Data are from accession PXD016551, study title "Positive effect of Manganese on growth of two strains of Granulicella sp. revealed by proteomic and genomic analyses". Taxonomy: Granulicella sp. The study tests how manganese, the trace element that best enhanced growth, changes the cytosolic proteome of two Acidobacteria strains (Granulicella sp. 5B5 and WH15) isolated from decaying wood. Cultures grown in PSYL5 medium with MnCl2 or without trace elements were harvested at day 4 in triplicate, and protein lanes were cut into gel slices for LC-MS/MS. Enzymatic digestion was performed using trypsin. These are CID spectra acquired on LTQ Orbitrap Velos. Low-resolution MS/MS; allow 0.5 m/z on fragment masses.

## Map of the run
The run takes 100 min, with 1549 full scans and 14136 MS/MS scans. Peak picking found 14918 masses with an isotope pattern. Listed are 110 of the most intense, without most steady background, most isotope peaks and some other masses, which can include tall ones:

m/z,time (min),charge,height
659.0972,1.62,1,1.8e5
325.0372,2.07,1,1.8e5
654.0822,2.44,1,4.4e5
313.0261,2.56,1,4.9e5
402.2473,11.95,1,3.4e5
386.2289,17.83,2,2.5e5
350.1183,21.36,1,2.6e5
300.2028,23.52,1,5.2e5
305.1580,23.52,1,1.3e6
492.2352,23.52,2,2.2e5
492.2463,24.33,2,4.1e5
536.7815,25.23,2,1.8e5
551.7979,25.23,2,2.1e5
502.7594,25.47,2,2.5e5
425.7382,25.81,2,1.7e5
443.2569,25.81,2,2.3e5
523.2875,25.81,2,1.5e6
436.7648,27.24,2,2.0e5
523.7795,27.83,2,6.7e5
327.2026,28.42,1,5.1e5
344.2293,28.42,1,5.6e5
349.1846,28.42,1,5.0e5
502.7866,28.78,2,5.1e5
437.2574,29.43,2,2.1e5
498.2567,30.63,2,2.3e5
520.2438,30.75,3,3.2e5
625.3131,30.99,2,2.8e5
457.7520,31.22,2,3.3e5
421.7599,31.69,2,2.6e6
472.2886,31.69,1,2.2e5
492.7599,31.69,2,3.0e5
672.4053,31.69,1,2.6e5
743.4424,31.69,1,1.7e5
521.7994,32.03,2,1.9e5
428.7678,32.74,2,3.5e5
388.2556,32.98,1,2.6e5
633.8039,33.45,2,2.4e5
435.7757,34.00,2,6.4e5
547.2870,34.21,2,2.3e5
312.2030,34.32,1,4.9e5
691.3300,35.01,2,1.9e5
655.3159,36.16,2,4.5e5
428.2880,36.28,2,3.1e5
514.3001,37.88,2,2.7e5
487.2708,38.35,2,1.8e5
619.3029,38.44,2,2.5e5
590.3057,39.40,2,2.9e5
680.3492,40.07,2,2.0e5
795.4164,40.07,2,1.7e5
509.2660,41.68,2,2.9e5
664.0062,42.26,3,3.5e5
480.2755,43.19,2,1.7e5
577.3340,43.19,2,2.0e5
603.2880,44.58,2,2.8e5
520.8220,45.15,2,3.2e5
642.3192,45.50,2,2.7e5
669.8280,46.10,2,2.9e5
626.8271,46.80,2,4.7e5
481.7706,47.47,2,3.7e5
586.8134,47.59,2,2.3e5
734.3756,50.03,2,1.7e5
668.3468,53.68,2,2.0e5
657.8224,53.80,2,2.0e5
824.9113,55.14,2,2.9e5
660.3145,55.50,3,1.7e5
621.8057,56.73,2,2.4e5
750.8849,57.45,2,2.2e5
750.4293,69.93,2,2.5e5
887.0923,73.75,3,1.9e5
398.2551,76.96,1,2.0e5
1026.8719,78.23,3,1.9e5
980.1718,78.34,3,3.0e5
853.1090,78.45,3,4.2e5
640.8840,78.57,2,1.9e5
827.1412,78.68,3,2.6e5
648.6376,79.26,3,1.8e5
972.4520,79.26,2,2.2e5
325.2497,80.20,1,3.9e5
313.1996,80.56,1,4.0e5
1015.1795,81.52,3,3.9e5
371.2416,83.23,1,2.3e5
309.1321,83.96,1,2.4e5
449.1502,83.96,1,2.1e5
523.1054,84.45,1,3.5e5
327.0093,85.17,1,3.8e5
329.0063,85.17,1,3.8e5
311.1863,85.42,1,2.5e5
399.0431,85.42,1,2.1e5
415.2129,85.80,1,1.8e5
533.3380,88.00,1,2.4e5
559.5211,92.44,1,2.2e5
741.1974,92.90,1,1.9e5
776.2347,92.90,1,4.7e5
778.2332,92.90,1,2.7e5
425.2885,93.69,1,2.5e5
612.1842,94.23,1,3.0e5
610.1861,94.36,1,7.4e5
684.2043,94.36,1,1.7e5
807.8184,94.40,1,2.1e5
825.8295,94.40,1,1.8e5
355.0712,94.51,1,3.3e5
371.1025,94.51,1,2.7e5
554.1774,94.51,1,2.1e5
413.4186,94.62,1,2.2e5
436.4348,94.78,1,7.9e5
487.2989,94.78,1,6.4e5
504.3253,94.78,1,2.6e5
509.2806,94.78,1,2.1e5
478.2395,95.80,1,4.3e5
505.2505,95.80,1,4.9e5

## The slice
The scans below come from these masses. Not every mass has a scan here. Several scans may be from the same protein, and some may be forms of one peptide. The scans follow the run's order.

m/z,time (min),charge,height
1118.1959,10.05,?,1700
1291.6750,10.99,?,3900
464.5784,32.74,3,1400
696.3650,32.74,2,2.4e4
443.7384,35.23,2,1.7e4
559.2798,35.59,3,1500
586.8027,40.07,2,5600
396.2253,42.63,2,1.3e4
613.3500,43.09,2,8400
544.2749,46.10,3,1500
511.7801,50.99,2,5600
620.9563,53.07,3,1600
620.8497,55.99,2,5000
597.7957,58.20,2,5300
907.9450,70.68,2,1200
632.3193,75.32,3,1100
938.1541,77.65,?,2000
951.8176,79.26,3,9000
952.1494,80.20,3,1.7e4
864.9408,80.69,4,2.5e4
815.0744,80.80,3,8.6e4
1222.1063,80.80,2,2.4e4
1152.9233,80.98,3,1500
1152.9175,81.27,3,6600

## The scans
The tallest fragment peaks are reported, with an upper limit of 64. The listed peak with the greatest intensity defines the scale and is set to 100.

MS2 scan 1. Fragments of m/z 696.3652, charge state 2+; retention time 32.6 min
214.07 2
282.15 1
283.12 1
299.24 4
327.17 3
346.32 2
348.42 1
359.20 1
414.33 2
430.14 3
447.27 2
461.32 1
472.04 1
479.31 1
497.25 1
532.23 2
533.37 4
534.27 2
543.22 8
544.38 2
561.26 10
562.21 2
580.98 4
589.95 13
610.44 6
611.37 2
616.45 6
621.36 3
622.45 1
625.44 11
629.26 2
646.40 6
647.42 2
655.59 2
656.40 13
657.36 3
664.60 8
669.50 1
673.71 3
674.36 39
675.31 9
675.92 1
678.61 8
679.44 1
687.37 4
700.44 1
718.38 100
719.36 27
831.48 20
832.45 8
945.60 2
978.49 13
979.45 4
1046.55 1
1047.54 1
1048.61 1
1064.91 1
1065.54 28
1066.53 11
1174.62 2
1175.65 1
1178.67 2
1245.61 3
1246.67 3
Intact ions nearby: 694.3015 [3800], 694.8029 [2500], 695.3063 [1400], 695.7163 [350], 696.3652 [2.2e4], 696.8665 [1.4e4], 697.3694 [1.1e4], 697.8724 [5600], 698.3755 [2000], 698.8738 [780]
Top candidate: AAALSM(+15.99)IPSSTGAAK
Confidence in the match: firm
Alternatives: none found
Ions assigned: a4 299.24; b4 327.17; y5-NH3 430.14; y5 447.27; y6 534.27; b6-H2O 543.22; b6-H2O 13C 544.38; b6 561.26; b6 13C 562.21; y12-H2O^2 580.98; y12^2 589.95; y13-H2O^2 616.45; y7 621.36; y7 13C 622.45; y13^2 625.44; a7 646.40; b7-H2O 656.40; b7 674.36; b7 13C 675.31; precursor-H2O^2 687.37; y8 718.38; y8 13C 719.36; y9 831.48; y9 13C 832.45; y10 978.49; y10 13C 979.45; b11 1046.55; y11 1065.54; y11 13C 1066.53; b13 1174.62; b13 13C 1175.65; y12 1178.67; b14 1245.61

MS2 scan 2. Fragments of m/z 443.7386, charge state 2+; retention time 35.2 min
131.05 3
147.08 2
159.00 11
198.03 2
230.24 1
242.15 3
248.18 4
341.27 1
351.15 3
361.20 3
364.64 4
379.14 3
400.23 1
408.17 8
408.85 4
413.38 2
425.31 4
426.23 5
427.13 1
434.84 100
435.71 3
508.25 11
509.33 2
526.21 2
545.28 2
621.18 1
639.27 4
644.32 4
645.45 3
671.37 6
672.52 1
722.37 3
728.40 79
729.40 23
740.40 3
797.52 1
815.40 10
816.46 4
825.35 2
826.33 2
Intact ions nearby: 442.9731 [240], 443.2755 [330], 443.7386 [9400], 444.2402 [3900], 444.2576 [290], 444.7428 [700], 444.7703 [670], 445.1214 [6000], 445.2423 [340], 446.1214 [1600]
Top candidate: ASGYFLTK
Confidence in the match: firm
Alternatives: none found
Ions assigned: a2 131.05; y1 147.08; b2 159.00; b3-H2O 198.03; y2 248.18; a4 351.15; y6^2 364.64; b4 379.14; y7^2 408.17; precursor-H2O^2 434.84; y4 508.25; y4 13C 509.33; b5 526.21; b6 639.27; y5 671.37; y5 13C 672.52; b7-H2O 722.37; y6 728.40; y6 13C 729.40; b7 740.40; y7 815.40; y7 13C 816.46

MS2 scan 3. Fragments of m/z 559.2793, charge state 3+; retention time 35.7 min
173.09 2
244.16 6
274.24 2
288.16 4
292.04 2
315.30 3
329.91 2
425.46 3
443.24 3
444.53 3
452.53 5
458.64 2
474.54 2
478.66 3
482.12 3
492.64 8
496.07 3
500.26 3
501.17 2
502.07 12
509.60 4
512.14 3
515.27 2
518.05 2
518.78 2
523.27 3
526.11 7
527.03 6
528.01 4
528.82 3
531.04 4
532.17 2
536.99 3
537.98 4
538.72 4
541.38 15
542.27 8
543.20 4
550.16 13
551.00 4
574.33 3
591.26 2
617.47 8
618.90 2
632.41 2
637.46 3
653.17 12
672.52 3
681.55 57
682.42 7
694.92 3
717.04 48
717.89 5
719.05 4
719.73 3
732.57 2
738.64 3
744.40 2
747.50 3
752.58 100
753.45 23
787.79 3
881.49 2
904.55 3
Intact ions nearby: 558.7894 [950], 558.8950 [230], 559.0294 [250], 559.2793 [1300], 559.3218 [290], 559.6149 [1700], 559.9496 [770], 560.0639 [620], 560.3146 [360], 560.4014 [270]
Top candidate: TAAAGASEEELRSDLR
Confidence in the match: firm
Alternatives: none found
Ions assigned: b2 173.09; b3 244.16; y2 288.16; b4 315.30; b6 443.24; y14^3 502.07; y11^2 653.17; y12^2 681.55; y13^2 717.04; y14^2 752.58

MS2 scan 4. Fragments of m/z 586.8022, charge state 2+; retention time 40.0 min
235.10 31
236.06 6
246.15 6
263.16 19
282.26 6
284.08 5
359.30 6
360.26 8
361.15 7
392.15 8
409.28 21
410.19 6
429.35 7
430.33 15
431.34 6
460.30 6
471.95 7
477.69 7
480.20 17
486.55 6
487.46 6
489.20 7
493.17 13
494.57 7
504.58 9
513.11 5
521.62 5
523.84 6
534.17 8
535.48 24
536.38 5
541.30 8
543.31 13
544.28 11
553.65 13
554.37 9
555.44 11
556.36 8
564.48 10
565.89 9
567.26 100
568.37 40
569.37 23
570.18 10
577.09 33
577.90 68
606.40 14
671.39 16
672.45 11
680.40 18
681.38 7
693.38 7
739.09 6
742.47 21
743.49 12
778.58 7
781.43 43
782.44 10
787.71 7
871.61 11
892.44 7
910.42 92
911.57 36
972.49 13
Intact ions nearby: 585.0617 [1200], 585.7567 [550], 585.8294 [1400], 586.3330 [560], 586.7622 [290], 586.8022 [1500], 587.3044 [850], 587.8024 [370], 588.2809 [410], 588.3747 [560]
Top candidate: YVETLSAYAR
Confidence in the match: firm
Alternatives: none found
Ions assigned: a2 235.10; y2 246.15; b2 263.16; b3 392.15; y3 409.28; y3 13C 410.19; y4 480.20; b4 493.17; y5 567.26; y5 13C 568.37; precursor-H2O^2 577.90; b5 606.40; y6 680.40; y6 13C 681.38; b6 693.38; y7 781.43; y7 13C 782.44; y8-H2O 892.44; y8 910.42; y8 13C 911.57

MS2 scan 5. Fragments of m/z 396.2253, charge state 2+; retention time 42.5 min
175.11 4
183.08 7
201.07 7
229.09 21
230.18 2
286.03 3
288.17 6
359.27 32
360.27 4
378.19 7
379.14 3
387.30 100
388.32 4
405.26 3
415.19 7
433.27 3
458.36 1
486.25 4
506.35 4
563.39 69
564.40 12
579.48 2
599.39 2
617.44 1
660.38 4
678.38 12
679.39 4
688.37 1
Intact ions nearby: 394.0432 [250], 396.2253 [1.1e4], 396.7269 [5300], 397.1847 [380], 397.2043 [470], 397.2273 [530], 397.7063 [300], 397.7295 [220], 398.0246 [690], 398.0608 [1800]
Top candidate: LDGFAIR
Confidence in the match: firm
Alternatives: none found
Ions assigned: y1 175.11; a2 201.07; b2 229.09; b3 286.03; y2 288.17; y3 359.27; y3 13C 360.27; precursor-H2O^2 387.30; a4 405.26; b4-H2O 415.19; b4 433.27; b5-H2O 486.25; y4 506.35; y5 563.39; y5 13C 564.40; b6-H2O 599.39; b6 617.44; y6-H2O 660.38; y6 678.38; y6 13C 679.39

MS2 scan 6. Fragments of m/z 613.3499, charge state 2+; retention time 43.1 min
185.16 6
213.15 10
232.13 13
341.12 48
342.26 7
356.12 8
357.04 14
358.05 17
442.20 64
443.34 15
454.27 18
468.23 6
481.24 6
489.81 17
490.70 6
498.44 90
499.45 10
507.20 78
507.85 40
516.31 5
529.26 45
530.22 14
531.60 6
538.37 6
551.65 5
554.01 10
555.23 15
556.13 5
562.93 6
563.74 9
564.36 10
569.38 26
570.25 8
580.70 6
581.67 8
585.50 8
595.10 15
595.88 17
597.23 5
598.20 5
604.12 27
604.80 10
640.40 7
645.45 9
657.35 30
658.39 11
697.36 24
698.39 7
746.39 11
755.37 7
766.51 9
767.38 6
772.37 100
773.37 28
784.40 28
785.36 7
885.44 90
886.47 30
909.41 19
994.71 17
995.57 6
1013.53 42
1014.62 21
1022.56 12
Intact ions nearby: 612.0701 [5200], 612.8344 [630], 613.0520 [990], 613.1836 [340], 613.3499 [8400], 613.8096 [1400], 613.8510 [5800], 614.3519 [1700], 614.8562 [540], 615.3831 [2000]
Top candidate: VIQIDQSPIGR
Confidence in the match: firm
Alternatives: none found
Ions assigned: a2 185.16; b2 213.15; y2 232.13; b3 341.12; y4 442.20; b4 454.27; y9^2 507.20; y5 529.26; y5 13C 530.22; y10^2 563.74; b5 569.38; b5 13C 570.25; y6-NH3 640.40; y6 657.35; y6 13C 658.39; b6 697.36; b6 13C 698.39; y7-NH3 755.37; y7 772.37; y7 13C 773.37; b7 784.40; b7 13C 785.36; y8 885.44; y8 13C 886.47; y9 1013.53; y9 13C 1014.62

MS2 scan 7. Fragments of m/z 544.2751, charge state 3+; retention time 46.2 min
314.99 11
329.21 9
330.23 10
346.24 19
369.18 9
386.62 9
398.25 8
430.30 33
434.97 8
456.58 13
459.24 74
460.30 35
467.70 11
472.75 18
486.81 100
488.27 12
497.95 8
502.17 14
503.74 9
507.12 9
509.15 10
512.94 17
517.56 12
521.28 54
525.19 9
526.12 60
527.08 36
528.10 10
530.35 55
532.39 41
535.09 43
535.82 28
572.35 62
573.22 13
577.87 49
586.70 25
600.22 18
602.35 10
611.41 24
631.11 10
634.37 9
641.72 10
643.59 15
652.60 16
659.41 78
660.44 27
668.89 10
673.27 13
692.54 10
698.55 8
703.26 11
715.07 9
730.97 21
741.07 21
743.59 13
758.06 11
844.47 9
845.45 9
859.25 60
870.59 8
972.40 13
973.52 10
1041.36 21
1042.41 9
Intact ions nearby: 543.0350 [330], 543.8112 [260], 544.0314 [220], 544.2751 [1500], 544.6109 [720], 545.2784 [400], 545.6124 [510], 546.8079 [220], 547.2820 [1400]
Top candidate: AYHDADADLSLIQAK
Confidence in the match: firm
Alternatives: none found
Ions assigned: y3 346.24; y7^2 386.62; b8^2 430.30; y4 459.24; b9^2 486.81; b10^2 530.35; y5 572.35; y5 13C 573.22; b11-H2O^2 577.87; b11^2 586.70; b12-H2O^2 634.37; y6 659.41; y6 13C 660.44; b6 673.27; b8 859.25; b9 972.40; b9 13C 973.52; b10-H2O 1041.36; b10-H2O 13C 1042.41

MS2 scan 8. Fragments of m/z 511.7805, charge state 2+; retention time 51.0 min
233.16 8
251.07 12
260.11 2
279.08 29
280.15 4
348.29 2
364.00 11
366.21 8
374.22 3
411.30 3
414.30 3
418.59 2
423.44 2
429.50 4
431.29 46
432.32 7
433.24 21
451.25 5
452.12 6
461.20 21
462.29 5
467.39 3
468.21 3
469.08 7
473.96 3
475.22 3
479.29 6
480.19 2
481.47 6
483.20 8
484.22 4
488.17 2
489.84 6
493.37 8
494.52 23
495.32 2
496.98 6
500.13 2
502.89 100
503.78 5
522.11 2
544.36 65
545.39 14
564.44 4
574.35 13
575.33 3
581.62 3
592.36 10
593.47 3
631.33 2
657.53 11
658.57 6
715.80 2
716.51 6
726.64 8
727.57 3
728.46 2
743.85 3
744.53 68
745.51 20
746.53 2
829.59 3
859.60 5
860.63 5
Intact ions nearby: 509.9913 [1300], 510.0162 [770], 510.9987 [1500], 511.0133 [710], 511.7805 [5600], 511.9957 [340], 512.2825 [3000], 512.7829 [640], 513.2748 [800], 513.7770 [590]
Top candidate: YDSILGNLK
Confidence in the match: firm
Alternatives: none found
Ions assigned: a2 251.07; b2 279.08; y7-H2O^2 364.00; b3 366.21; y3 374.22; y4-NH3 414.30; y4 431.29; y4 13C 432.32; b4-H2O 461.20; b4-H2O 13C 462.29; b4 479.29; b4 13C 480.19; precursor-H2O^2 502.89; y5 544.36; y5 13C 545.39; b5-H2O 574.35; b5-H2O 13C 575.33; b5 592.36; b5 13C 593.47; b6-H2O 631.33; y6 657.53; y6 13C 658.57; y7 744.53; y7 13C 745.51

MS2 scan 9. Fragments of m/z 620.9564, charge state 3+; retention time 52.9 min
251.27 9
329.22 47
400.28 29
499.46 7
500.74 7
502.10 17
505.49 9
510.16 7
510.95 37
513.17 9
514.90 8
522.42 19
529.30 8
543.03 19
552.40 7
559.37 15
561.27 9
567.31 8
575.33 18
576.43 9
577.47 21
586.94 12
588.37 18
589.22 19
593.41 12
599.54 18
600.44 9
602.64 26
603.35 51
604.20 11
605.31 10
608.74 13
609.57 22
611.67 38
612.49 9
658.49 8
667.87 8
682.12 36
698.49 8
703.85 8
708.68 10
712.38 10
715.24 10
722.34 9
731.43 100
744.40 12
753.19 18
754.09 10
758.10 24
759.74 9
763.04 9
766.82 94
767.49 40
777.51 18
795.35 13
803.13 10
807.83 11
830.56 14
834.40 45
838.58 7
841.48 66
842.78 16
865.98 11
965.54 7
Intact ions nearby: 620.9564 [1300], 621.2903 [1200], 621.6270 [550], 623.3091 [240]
Top candidate: HSISDTAEWGDYVAGPR
Confidence in the match: firm
Alternatives: none found
Ions assigned: y3 329.22; y4 400.28; y5 499.46; y9^2 510.95; b10^2 543.03; y10^2 575.33; b12^2 682.12; b7 712.38; b13-H2O^2 722.34; b13^2 731.43; b14^2 766.82; y7 777.51; b15^2 795.35; y8 834.40; b8 841.48

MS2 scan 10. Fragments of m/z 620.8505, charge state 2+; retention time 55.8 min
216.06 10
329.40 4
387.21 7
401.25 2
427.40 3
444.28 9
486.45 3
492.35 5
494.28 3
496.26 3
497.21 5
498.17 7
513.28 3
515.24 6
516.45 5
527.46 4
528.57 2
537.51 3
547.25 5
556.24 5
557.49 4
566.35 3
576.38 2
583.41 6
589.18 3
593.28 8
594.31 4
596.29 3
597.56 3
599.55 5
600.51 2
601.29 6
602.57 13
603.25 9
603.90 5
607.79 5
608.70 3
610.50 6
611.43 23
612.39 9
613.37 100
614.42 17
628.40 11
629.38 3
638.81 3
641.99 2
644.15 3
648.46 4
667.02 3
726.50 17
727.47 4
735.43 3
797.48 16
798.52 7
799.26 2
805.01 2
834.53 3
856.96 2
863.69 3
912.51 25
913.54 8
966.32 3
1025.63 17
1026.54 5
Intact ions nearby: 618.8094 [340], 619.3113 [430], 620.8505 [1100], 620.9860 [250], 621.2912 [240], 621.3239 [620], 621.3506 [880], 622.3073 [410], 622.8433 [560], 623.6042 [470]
Top candidate: TNLDAIPEIVR
Confidence in the match: firm
Alternatives: none found
Ions assigned: b2 216.06; y3 387.21; b4 444.28; b5-H2O 497.21; y9^2 513.28; b5 515.24; y5-NH3 596.29; y5 613.37; y5 13C 614.42; b6 628.40; b6 13C 629.38; y6 726.50; y6 13C 727.47; y7 797.48; y7 13C 798.52; y8 912.51; y8 13C 913.54; y9 1025.63; y9 13C 1026.54

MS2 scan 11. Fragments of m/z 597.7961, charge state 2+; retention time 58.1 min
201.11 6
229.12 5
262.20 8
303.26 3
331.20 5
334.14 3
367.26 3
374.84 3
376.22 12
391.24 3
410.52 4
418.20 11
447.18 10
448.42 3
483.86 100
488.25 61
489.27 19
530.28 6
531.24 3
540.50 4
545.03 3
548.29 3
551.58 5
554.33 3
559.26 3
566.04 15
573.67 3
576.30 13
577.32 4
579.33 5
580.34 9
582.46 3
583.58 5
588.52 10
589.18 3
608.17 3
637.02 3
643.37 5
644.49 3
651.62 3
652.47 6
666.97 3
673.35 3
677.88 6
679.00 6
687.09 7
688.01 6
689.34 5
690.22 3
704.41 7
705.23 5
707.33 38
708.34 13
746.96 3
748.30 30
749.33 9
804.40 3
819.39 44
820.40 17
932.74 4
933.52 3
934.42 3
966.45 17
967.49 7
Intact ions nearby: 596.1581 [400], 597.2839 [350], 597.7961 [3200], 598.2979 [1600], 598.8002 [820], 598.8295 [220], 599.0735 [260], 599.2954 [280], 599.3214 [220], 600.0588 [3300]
Top candidate: DLFAM(+15.99)LPESR
Confidence in the match: firm
Alternatives: none found
Ions assigned: a2 201.11; b2 229.12; y2 262.20; b3 376.22; y3 391.24; b4 447.18; y8^2 483.86; y4 488.25; y4 13C 489.27; b5-H2O 576.30; b5-H2O 13C 577.32; b6-H2O 689.34; b6-H2O 13C 690.22; b6 707.33; b6 13C 708.34; y6 748.30; y6 13C 749.33; b7 804.40; y7 819.39; y7 13C 820.40; y8 966.45; y8 13C 967.49

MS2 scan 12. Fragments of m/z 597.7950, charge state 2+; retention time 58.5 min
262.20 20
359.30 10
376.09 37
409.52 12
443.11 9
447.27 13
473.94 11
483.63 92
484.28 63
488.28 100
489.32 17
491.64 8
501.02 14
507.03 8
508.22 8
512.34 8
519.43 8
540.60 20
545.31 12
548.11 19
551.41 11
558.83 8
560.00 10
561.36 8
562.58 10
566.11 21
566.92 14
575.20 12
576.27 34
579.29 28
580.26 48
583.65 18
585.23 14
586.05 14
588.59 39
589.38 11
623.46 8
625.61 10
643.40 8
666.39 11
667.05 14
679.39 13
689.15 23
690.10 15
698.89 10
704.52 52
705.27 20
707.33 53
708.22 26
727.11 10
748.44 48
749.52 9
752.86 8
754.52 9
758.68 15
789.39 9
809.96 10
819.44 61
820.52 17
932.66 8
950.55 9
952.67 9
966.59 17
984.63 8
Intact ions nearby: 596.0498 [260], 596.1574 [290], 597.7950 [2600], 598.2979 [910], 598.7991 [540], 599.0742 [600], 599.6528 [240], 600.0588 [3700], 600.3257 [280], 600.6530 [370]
The same precursor as scan 11 and at about the same time. Recurring here: scan 11's b4, b6, y2, y4, y6, y7, y8 and y8^2.
Top candidate: DLFAM(+15.99)LPESR
Confidence in the match: firm
Alternatives: none found
Ions assigned: y2 262.20; b3 376.09; b4 447.27; y8^2 483.63; y4 488.28; y4 13C 489.32; b5-H2O 576.27; precursor-H2O^2 588.59; a6 679.39; b6 707.33; b6 13C 708.22; y6 748.44; y6 13C 749.52; y7 819.44; y7 13C 820.52; y8 966.59

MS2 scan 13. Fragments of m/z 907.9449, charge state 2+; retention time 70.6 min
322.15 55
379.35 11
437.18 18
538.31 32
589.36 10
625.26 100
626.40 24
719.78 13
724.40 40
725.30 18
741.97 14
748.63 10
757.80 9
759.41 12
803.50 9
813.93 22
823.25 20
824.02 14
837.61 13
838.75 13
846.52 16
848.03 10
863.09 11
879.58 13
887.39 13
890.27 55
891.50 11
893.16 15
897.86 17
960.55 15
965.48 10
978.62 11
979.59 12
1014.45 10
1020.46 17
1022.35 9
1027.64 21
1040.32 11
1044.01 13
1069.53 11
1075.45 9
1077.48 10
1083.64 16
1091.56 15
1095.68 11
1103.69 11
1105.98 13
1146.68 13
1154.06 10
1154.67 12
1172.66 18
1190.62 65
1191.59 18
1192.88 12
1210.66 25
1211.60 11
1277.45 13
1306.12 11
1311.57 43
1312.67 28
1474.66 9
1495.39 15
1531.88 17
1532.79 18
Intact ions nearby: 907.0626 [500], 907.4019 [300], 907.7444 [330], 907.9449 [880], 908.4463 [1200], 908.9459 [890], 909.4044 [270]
Top candidate: GILGYTDEELVSTDFR
Confidence in the match: firm
Alternatives: none found
Ions assigned: y2 322.15; y3 437.18; y4 538.31; y5 625.26; y5 13C 626.40; y6 724.40; y6 13C 725.30; y14^2 823.25; y7 837.61; y15^2 879.58; b9-H2O 960.55; b9 978.62; y9-H2O 1077.48; b10 1091.56; y9 1095.68; b11-H2O 1172.66; b11 1190.62; b11 13C 1191.59; y10 1210.66; y10 13C 1211.60; y11 1311.57; y11 13C 1312.67; y12 1474.66; y13 1531.88; y13 13C 1532.79

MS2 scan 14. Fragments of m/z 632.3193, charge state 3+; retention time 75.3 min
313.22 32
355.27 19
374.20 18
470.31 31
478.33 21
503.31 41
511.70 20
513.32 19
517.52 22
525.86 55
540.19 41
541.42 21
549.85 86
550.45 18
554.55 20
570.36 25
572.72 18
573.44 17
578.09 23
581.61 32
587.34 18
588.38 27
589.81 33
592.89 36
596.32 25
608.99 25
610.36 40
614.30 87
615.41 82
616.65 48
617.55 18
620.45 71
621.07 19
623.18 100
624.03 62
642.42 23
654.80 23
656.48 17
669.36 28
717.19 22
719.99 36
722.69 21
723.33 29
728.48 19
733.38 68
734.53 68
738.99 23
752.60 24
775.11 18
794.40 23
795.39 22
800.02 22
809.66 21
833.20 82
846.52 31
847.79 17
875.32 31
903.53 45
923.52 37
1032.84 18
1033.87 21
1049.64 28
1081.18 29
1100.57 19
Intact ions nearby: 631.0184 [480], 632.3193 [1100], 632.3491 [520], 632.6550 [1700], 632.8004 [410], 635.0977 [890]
Top candidate: ETPLFEQFGITEEINK
Confidence in the match: firm
Alternatives: none found
Ions assigned: y3 374.20; y4 503.31; b5-H2O 570.36; b5 588.38; y10^2 589.81; y11^2 654.80; b6 717.19; y6 733.38; b13-H2O^2 752.60; y14^2 833.20; y7 846.52; b15^2 875.32; y8 903.53; b9 1049.64

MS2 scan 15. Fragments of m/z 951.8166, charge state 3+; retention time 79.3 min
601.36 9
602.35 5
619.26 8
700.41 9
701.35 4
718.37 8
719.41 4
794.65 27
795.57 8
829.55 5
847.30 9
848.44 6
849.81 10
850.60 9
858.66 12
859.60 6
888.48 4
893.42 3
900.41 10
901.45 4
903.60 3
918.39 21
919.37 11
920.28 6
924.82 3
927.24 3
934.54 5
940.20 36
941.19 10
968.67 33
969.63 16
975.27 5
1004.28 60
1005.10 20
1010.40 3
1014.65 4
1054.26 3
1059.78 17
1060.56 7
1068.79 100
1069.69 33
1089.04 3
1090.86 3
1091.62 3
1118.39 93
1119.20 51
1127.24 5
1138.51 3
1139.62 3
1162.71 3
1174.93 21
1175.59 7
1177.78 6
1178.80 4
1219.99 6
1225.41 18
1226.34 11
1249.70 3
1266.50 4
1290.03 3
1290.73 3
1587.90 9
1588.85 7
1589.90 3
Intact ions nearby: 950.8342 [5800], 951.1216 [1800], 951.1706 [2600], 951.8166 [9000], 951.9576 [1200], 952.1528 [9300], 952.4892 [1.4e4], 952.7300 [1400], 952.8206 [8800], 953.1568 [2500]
Top candidate: AGFETLVEAGYQPELAYFEVLHELK
Confidence in the match: firm
Alternatives: none found
Ions assigned: b6-H2O 601.36; b6 619.26; b7-H2O 700.41; b7-H2O 13C 701.35; b7 718.37; b7 13C 719.41; y13^2 or b15-H2O^2 794.65; b8 847.30; b8 13C 848.44; y14^2 858.66; b9-H2O 900.41; b9-H2O 13C 901.45; b9 918.39; b9 13C 919.37; y15^2 940.20; y16^2 968.67; b10 975.27; y17^2 1004.28; y8 1014.65; y18^2 1068.79; y19^2 1118.39; b11 1138.51; y20^2 1174.93; y21^2 1225.41; b12 1266.50; y13 1587.90; y13 13C 1588.85

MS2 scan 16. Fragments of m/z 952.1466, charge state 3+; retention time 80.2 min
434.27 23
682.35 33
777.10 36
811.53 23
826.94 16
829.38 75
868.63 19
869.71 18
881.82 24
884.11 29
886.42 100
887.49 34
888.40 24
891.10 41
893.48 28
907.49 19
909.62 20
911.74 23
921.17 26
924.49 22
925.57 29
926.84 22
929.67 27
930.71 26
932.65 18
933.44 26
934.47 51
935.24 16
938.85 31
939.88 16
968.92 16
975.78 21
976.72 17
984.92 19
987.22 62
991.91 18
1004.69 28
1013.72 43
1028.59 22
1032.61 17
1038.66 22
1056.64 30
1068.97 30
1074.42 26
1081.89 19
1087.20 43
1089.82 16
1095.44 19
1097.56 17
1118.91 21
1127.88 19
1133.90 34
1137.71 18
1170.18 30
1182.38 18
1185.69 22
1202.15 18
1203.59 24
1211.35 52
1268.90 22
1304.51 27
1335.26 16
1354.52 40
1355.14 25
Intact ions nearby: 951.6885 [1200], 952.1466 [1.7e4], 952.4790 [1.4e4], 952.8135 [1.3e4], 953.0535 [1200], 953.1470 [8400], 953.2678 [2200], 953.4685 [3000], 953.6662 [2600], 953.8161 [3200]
Top candidate: DPAKLDWASVGAEIVVESTGFFTDATK
Confidence in the match: firm
Alternatives: none found
Ions assigned: y4 434.27; y6 682.35; b15^2 777.10; b16^2 826.94; y7 829.38; y8 886.42; y8 13C 887.49; b17^2 891.10; b18-H2O^2 925.57; b18^2 934.47; b19^2 984.92; b20-H2O^2 1004.69; b20^2 1013.72; y10 1074.42; b21^2 1087.20; b23-H2O^2 1202.15; y11 1203.59; b23^2 1211.35; b24^2 1268.90; b26^2 1354.52

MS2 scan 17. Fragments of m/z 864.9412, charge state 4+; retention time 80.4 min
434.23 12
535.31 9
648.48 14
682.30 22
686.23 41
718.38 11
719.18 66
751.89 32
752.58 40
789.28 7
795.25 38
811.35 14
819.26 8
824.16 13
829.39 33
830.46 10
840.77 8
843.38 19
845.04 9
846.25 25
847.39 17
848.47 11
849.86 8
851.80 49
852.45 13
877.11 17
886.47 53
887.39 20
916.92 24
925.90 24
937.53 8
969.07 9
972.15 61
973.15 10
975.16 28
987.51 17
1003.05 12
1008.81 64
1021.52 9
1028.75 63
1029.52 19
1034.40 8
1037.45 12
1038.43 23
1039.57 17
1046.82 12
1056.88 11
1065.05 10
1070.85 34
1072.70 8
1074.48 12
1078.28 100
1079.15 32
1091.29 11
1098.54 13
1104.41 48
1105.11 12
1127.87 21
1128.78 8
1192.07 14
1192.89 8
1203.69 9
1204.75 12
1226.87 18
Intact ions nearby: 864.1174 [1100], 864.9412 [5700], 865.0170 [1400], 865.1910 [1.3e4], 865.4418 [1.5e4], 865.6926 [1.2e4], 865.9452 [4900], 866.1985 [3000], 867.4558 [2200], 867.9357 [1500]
Relative to scan 16, the neutral mass is about 602.32 Da heavier. Shared peaks include that scan's y4, y6, y7, y10 and y11. Shifted by that mass, divided by the ion's charge: that scan's b15^2 to 1078.28 (b20^2 here), b16^2 to 1127.87 (b21^2 here), b17^2 to 1192.07 (b22^2 here).
Top candidate: VFAERDPAKLDWASVGAEIVVESTGFFTDATK
Confidence in the match: firm
Alternatives: none found
Ions assigned: y4 434.23; y5 535.31; y6 682.30; b19^3 686.23; b6 718.38; b20^3 719.18; b22^3 795.25; y7 829.39; y7 13C 830.46; y8 or b8 886.47; b18^2 972.15; y9 987.51; b28^3 1008.81; b19^2 1028.75; b30^3 or y30^3 1070.85; y10 1074.48; b20^2 1078.28; b31^3 1104.41; b21^2 1127.87; b22^2 1192.07; y11 1203.69

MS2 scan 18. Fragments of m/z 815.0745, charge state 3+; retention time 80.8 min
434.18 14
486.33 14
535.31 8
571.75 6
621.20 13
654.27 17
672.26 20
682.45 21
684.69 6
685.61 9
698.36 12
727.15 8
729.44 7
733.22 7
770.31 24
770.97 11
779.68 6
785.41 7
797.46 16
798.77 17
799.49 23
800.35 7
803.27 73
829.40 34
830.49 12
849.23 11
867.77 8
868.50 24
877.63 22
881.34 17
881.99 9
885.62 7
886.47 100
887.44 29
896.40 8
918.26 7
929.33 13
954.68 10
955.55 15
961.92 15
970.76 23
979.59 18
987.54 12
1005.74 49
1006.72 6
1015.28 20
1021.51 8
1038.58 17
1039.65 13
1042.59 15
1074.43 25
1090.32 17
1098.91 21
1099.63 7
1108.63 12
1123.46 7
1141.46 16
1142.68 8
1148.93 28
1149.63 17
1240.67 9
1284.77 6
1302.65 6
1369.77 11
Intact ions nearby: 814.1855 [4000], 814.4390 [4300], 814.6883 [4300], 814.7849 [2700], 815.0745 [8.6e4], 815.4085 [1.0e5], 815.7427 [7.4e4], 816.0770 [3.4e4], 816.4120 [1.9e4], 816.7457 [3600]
Relative to scan 16, the neutral mass is about 411.22 Da lighter. Recurring here: scan 16's y4, y6, y7 and y10. Shifted by that mass, divided by the ion's charge: scan 16's b16^2 to 621.20 (b12^2 here), b17^2 to 685.61 (b13^2 here), b19^2 to 779.68 (b15^2 here), b21^2 to 881.34 (b17^2 here), b23^2 to 1005.74 (b19^2 here).
Top candidate: LDWASVGAEIVVESTGFFTDATK
Confidence in the match: firm
Alternatives: none found
Ions assigned: y4 434.18; b4 486.33; y5 535.31; b12^2 621.20; b6-H2O 654.27; b6 672.26; y6 682.45; b13^2 685.61; b7 729.44; b15-H2O^2 770.31; b15^2 779.68; y7 829.40; y7 13C 830.49; b17^2 881.34; y8 or y17^2 886.47; b9 929.33; y19^2 979.59; y9 987.54; b19^2 1005.74; y20^2 1015.28; b10 1042.59; y10 1074.43; b21^2 or y21-H2O^2 1098.91; b11-H2O 1123.46; b11 1141.46; b22^2 1148.93; b12 1240.67; y12 1302.65; b13 1369.77

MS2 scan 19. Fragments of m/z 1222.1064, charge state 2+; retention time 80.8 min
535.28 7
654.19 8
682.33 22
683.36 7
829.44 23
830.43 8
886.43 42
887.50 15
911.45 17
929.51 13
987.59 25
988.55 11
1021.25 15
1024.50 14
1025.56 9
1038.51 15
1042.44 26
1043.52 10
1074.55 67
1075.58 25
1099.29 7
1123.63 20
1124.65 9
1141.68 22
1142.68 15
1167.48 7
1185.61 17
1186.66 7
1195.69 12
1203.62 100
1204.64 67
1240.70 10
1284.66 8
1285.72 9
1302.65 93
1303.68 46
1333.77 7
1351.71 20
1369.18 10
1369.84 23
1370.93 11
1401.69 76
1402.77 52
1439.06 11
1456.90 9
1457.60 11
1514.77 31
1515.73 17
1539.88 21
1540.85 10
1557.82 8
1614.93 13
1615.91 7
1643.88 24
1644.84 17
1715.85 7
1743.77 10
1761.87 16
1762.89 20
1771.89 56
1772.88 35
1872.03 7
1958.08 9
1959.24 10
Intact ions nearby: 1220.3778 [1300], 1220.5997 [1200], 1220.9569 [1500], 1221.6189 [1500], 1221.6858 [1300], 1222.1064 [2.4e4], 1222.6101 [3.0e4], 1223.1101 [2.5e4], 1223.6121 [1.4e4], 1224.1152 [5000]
The same neutral mass as scan 18, at another charge and at about the same time. The peaks in common include scan 18's b12, b13, y5, y6, y7, y9, y10 and y12.
Top candidate: LDWASVGAEIVVESTGFFTDATK
Confidence in the match: firm
Alternatives: none found
Ions assigned: y5 535.28; y6 682.33; y6 13C 683.36; y7 829.44; y7 13C 830.43; y8 886.43; y8 13C 887.50; b9-H2O 911.45; b9 929.51; y9 987.59; y9 13C 988.55; b10-H2O 1024.50; b10-H2O 13C 1025.56; b10 1042.44; b10 13C 1043.52; y10 1074.55; y10 13C 1075.58; y21-H2O^2 1099.29; b11-H2O 1123.63; b11-H2O 13C 1124.65; b11 1141.68; b11 13C 1142.68; y11-H2O 1185.61; y11-H2O 13C 1186.66; y11 1203.62; y11 13C 1204.64; b12 1240.70; y12-H2O 1284.66; y12 1302.65; y12 13C 1303.68; b13-H2O 1351.71; b13 1369.84; b13 13C 1370.93; y13 1401.69; y13 13C 1402.77; b14 1456.90; y14 1514.77; y14 13C 1515.73; b15-H2O 1539.88; b15-H2O 13C 1540.85; b15 1557.82; b16 1614.93; b16 13C 1615.91; y15 1643.88; y15 13C 1644.84; b17 1761.87; b17 13C 1762.89; y17 1771.89; y17 13C 1772.88; y19 1958.08; y19 13C 1959.24

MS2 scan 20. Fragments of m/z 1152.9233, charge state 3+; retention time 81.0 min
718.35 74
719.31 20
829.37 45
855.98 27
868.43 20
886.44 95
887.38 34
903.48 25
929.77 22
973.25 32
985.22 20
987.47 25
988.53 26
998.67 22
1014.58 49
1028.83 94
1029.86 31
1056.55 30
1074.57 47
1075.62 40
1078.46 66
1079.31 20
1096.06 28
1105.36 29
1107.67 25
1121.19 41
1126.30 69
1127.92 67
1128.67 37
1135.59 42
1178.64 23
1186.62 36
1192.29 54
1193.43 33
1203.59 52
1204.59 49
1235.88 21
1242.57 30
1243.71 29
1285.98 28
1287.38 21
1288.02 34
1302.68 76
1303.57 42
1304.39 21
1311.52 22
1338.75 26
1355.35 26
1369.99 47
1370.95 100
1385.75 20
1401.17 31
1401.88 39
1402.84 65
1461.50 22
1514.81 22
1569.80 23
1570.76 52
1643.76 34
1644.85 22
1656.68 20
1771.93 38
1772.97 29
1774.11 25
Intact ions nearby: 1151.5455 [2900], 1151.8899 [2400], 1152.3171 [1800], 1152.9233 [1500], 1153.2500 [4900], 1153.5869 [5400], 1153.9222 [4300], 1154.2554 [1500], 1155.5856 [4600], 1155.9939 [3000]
Same neutral mass as scan 17, at another charge. Shared peaks include that scan's b19^2, b20^2, b21^2, b22^2, y7, y9, y10 and y11.
Top candidate: VFAERDPAKLDWASVGAEIVVESTGFFTDATK
Confidence in the match: firm
Alternatives: none found
Ions assigned: b6 718.35; b6 13C 719.31; y7 829.37; b8-H2O or y8-H2O 868.43; y8 or b8 886.44; y9 987.47; b9 1014.58; b19^2 1028.83; y10-H2O 1056.55; y10 1074.57; y10 13C 1075.62; b20^2 1078.46; b21^2 1127.92; b22^2 1192.29; y11 1203.59; y11 13C 1204.59; b23^2 1235.88; b11 1242.57; b11 13C 1243.71; y24^2 or b24^2 1285.98; y12 1302.68; y12 13C 1303.57; y13 1401.88; y14 1514.81; b29^2 or b14-NH3 1569.80; y29^2 1570.76; y15 1643.76; y15 13C 1644.85; y17 1771.93; y17 13C 1772.97

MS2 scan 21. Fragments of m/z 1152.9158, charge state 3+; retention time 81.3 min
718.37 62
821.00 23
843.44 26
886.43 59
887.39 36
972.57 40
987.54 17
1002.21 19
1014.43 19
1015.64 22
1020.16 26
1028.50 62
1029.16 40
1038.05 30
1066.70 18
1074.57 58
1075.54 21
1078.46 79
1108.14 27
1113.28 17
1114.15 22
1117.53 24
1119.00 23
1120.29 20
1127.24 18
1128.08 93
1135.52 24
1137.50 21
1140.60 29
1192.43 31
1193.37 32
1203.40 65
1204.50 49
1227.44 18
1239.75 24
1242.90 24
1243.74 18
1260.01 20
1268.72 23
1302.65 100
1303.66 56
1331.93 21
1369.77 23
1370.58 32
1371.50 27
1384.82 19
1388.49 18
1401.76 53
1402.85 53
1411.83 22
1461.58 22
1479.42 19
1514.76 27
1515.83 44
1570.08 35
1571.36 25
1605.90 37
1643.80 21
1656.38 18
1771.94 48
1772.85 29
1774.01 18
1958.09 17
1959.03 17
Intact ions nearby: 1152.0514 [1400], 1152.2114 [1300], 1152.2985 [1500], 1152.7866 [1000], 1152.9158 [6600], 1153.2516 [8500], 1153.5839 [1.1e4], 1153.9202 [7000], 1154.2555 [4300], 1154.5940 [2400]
The same neutral mass as scan 17, at another charge. The peaks in common include that scan's b6, b19^2, b20^2, b21^2, b22^2, y9, y10 and y11.
Top candidate: VFAERDPAKLDWASVGAEIVVESTGFFTDATK
Confidence in the match: firm
Alternatives: none found
Ions assigned: b6 718.37; b15^2 843.44; y8 or b8 886.43; y9 987.54; b19^2 1028.50; y10 1074.57; y10 13C 1075.54; b20^2 1078.46; y21^2 1108.14; y31^3 1120.29; b21^2 1128.08; b22^2 1192.43; y11 1203.40; y11 13C 1204.50; y12 1302.65; y12 13C 1303.66; y26^2 1370.58; b26^2 1388.49; y13 1401.76; y13 13C 1402.85; b27^2 1461.58; y14 1514.76; b29^2 or y29^2 1570.08; y30^2 1605.90; y15 1643.80; y17 1771.94; y17 13C 1772.85; y19 1958.09; y19 13C 1959.03

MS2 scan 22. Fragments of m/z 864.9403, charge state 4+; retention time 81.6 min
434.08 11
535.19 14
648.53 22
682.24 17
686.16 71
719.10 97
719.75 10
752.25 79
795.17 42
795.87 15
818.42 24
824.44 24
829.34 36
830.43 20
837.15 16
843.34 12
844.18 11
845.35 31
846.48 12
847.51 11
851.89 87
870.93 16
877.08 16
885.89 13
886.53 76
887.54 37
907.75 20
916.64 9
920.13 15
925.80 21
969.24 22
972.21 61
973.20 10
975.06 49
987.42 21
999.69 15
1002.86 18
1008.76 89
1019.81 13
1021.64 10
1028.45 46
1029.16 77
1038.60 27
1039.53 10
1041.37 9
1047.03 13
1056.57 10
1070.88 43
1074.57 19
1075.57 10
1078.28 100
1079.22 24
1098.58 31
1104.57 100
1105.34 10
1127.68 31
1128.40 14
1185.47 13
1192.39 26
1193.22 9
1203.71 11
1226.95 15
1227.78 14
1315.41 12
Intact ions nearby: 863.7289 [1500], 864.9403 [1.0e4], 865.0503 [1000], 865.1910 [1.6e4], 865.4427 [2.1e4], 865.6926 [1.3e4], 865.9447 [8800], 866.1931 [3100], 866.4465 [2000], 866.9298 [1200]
Same precursor as scan 17. Recurring here: that scan's b28^3, b31^3, y5, y6, y7, y9, y10 and y11.
Top candidate: VFAERDPAKLDWASVGAEIVVESTGFFTDATK
Confidence in the match: firm
Alternatives: none found
Ions assigned: y5 535.19; y6 682.24; b19^3 686.16; b21^3 752.25; b22^3 795.17; b23^3 824.44; y7 829.34; y7 13C 830.43; y8 or b8 886.53; b17^2 907.75; b18^2 972.21; b27^3 975.06; y9 987.42; b28^3 1008.76; b19-H2O^2 1019.81; b19^2 1028.45; y10-H2O 1056.57; b30^3 or y30^3 1070.88; y10 1074.57; y10 13C 1075.57; b20^2 1078.28; b31^3 1104.57; b10 or b21^2 1127.68; b22^2 1192.39; y11 1203.71

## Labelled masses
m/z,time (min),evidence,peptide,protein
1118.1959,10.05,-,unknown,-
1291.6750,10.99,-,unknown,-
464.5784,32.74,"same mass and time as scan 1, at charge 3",AAALSM(+15.99)IPSSTGAAK,Glyceraldehyde-3-phosphate dehydrogenase (A0A4Q0T1T0)
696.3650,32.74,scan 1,AAALSM(+15.99)IPSSTGAAK,Glyceraldehyde-3-phosphate dehydrogenase (A0A4Q0T1T0)
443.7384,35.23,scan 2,ASGYFLTK,rplT
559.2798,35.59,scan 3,TAAAGASEEELRSDLR,a variant or close relative of Ribonuclease G (A0A7W7ZA74)
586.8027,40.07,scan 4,YVETLSAYAR,UvrABC system protein A (A0A4Q0T105)
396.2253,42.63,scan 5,LDGFAIR,Glyceraldehyde-3-phosphate dehydrogenase (A0A4Q0T1T0)
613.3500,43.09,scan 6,VIQIDQSPIGR,UvrABC system protein A (A0A4Q0T105)
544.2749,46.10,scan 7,AYHDADADLSLIQAK,ilvC
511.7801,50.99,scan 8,YDSILGNLK,Glyceraldehyde-3-phosphate dehydrogenase (A0A4Q0T1T0)
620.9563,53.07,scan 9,HSISDTAEWGDYVAGPR,ilvC
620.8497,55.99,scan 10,TNLDAIPEIVR,Ribonuclease G (A0A7W7ZA74)
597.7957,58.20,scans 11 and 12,DLFAM(+15.99)LPESR,UvrABC system protein A (A0A4Q0T105)
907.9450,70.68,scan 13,GILGYTDEELVSTDFR,a variant or close relative of Glyceraldehyde-3-phosphate dehydrogenase (A0A4Q0T1T0)
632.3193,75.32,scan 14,ETPLFEQFGITEEINK,Ribonuclease G (A0A7W7ZA74)
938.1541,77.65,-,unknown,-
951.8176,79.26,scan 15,AGFETLVEAGYQPELAYFEVLHELK,ilvC
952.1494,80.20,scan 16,DPAKLDWASVGAEIVVESTGFFTDATK,Glyceraldehyde-3-phosphate dehydrogenase (A0A4Q0T1T0)
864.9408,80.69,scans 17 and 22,VFAERDPAKLDWASVGAEIVVESTGFFTDATK,Glyceraldehyde-3-phosphate dehydrogenase (A0A4Q0T1T0)
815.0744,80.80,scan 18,LDWASVGAEIVVESTGFFTDATK,Glyceraldehyde-3-phosphate dehydrogenase (A0A4Q0T1T0)
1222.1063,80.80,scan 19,LDWASVGAEIVVESTGFFTDATK,Glyceraldehyde-3-phosphate dehydrogenase (A0A4Q0T1T0)
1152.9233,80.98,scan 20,VFAERDPAKLDWASVGAEIVVESTGFFTDATK,Glyceraldehyde-3-phosphate dehydrogenase (A0A4Q0T1T0)
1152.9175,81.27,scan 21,VFAERDPAKLDWASVGAEIVVESTGFFTDATK,Glyceraldehyde-3-phosphate dehydrogenase (A0A4Q0T1T0)

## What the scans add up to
- Scans 1, 5, 8, 13, 16, 17, 18, 19, 20, 21 and 22: 7 peptides of Glyceraldehyde-3-phosphate dehydrogenase (GRAN_2785, A0A4Q0T1T0, Granulicella sibirica) or of its close relatives.
- Scans 3, 10 and 14: 3 peptides of Ribonuclease G (HDF16_000837, A0A7W7ZA74, Granulicella aggregans) or of its close relatives.
- Scans 4, 6, 11 and 12: 3 peptides of UvrABC system protein A (GRAN_2495, A0A4Q0T105, Granulicella sibirica). These scans cover residues 55-64, 699-709 and 727-736 of its 1046 residues.
- Scans 7, 9 and 15: 3 peptides of Ketol-acid reductoisomerase (NADP(+)) (ilvC, A0A7W7ZFN7, Granulicella aggregans). These scans cover residues 4-18, 209-233 and 249-265 of its 341 residues.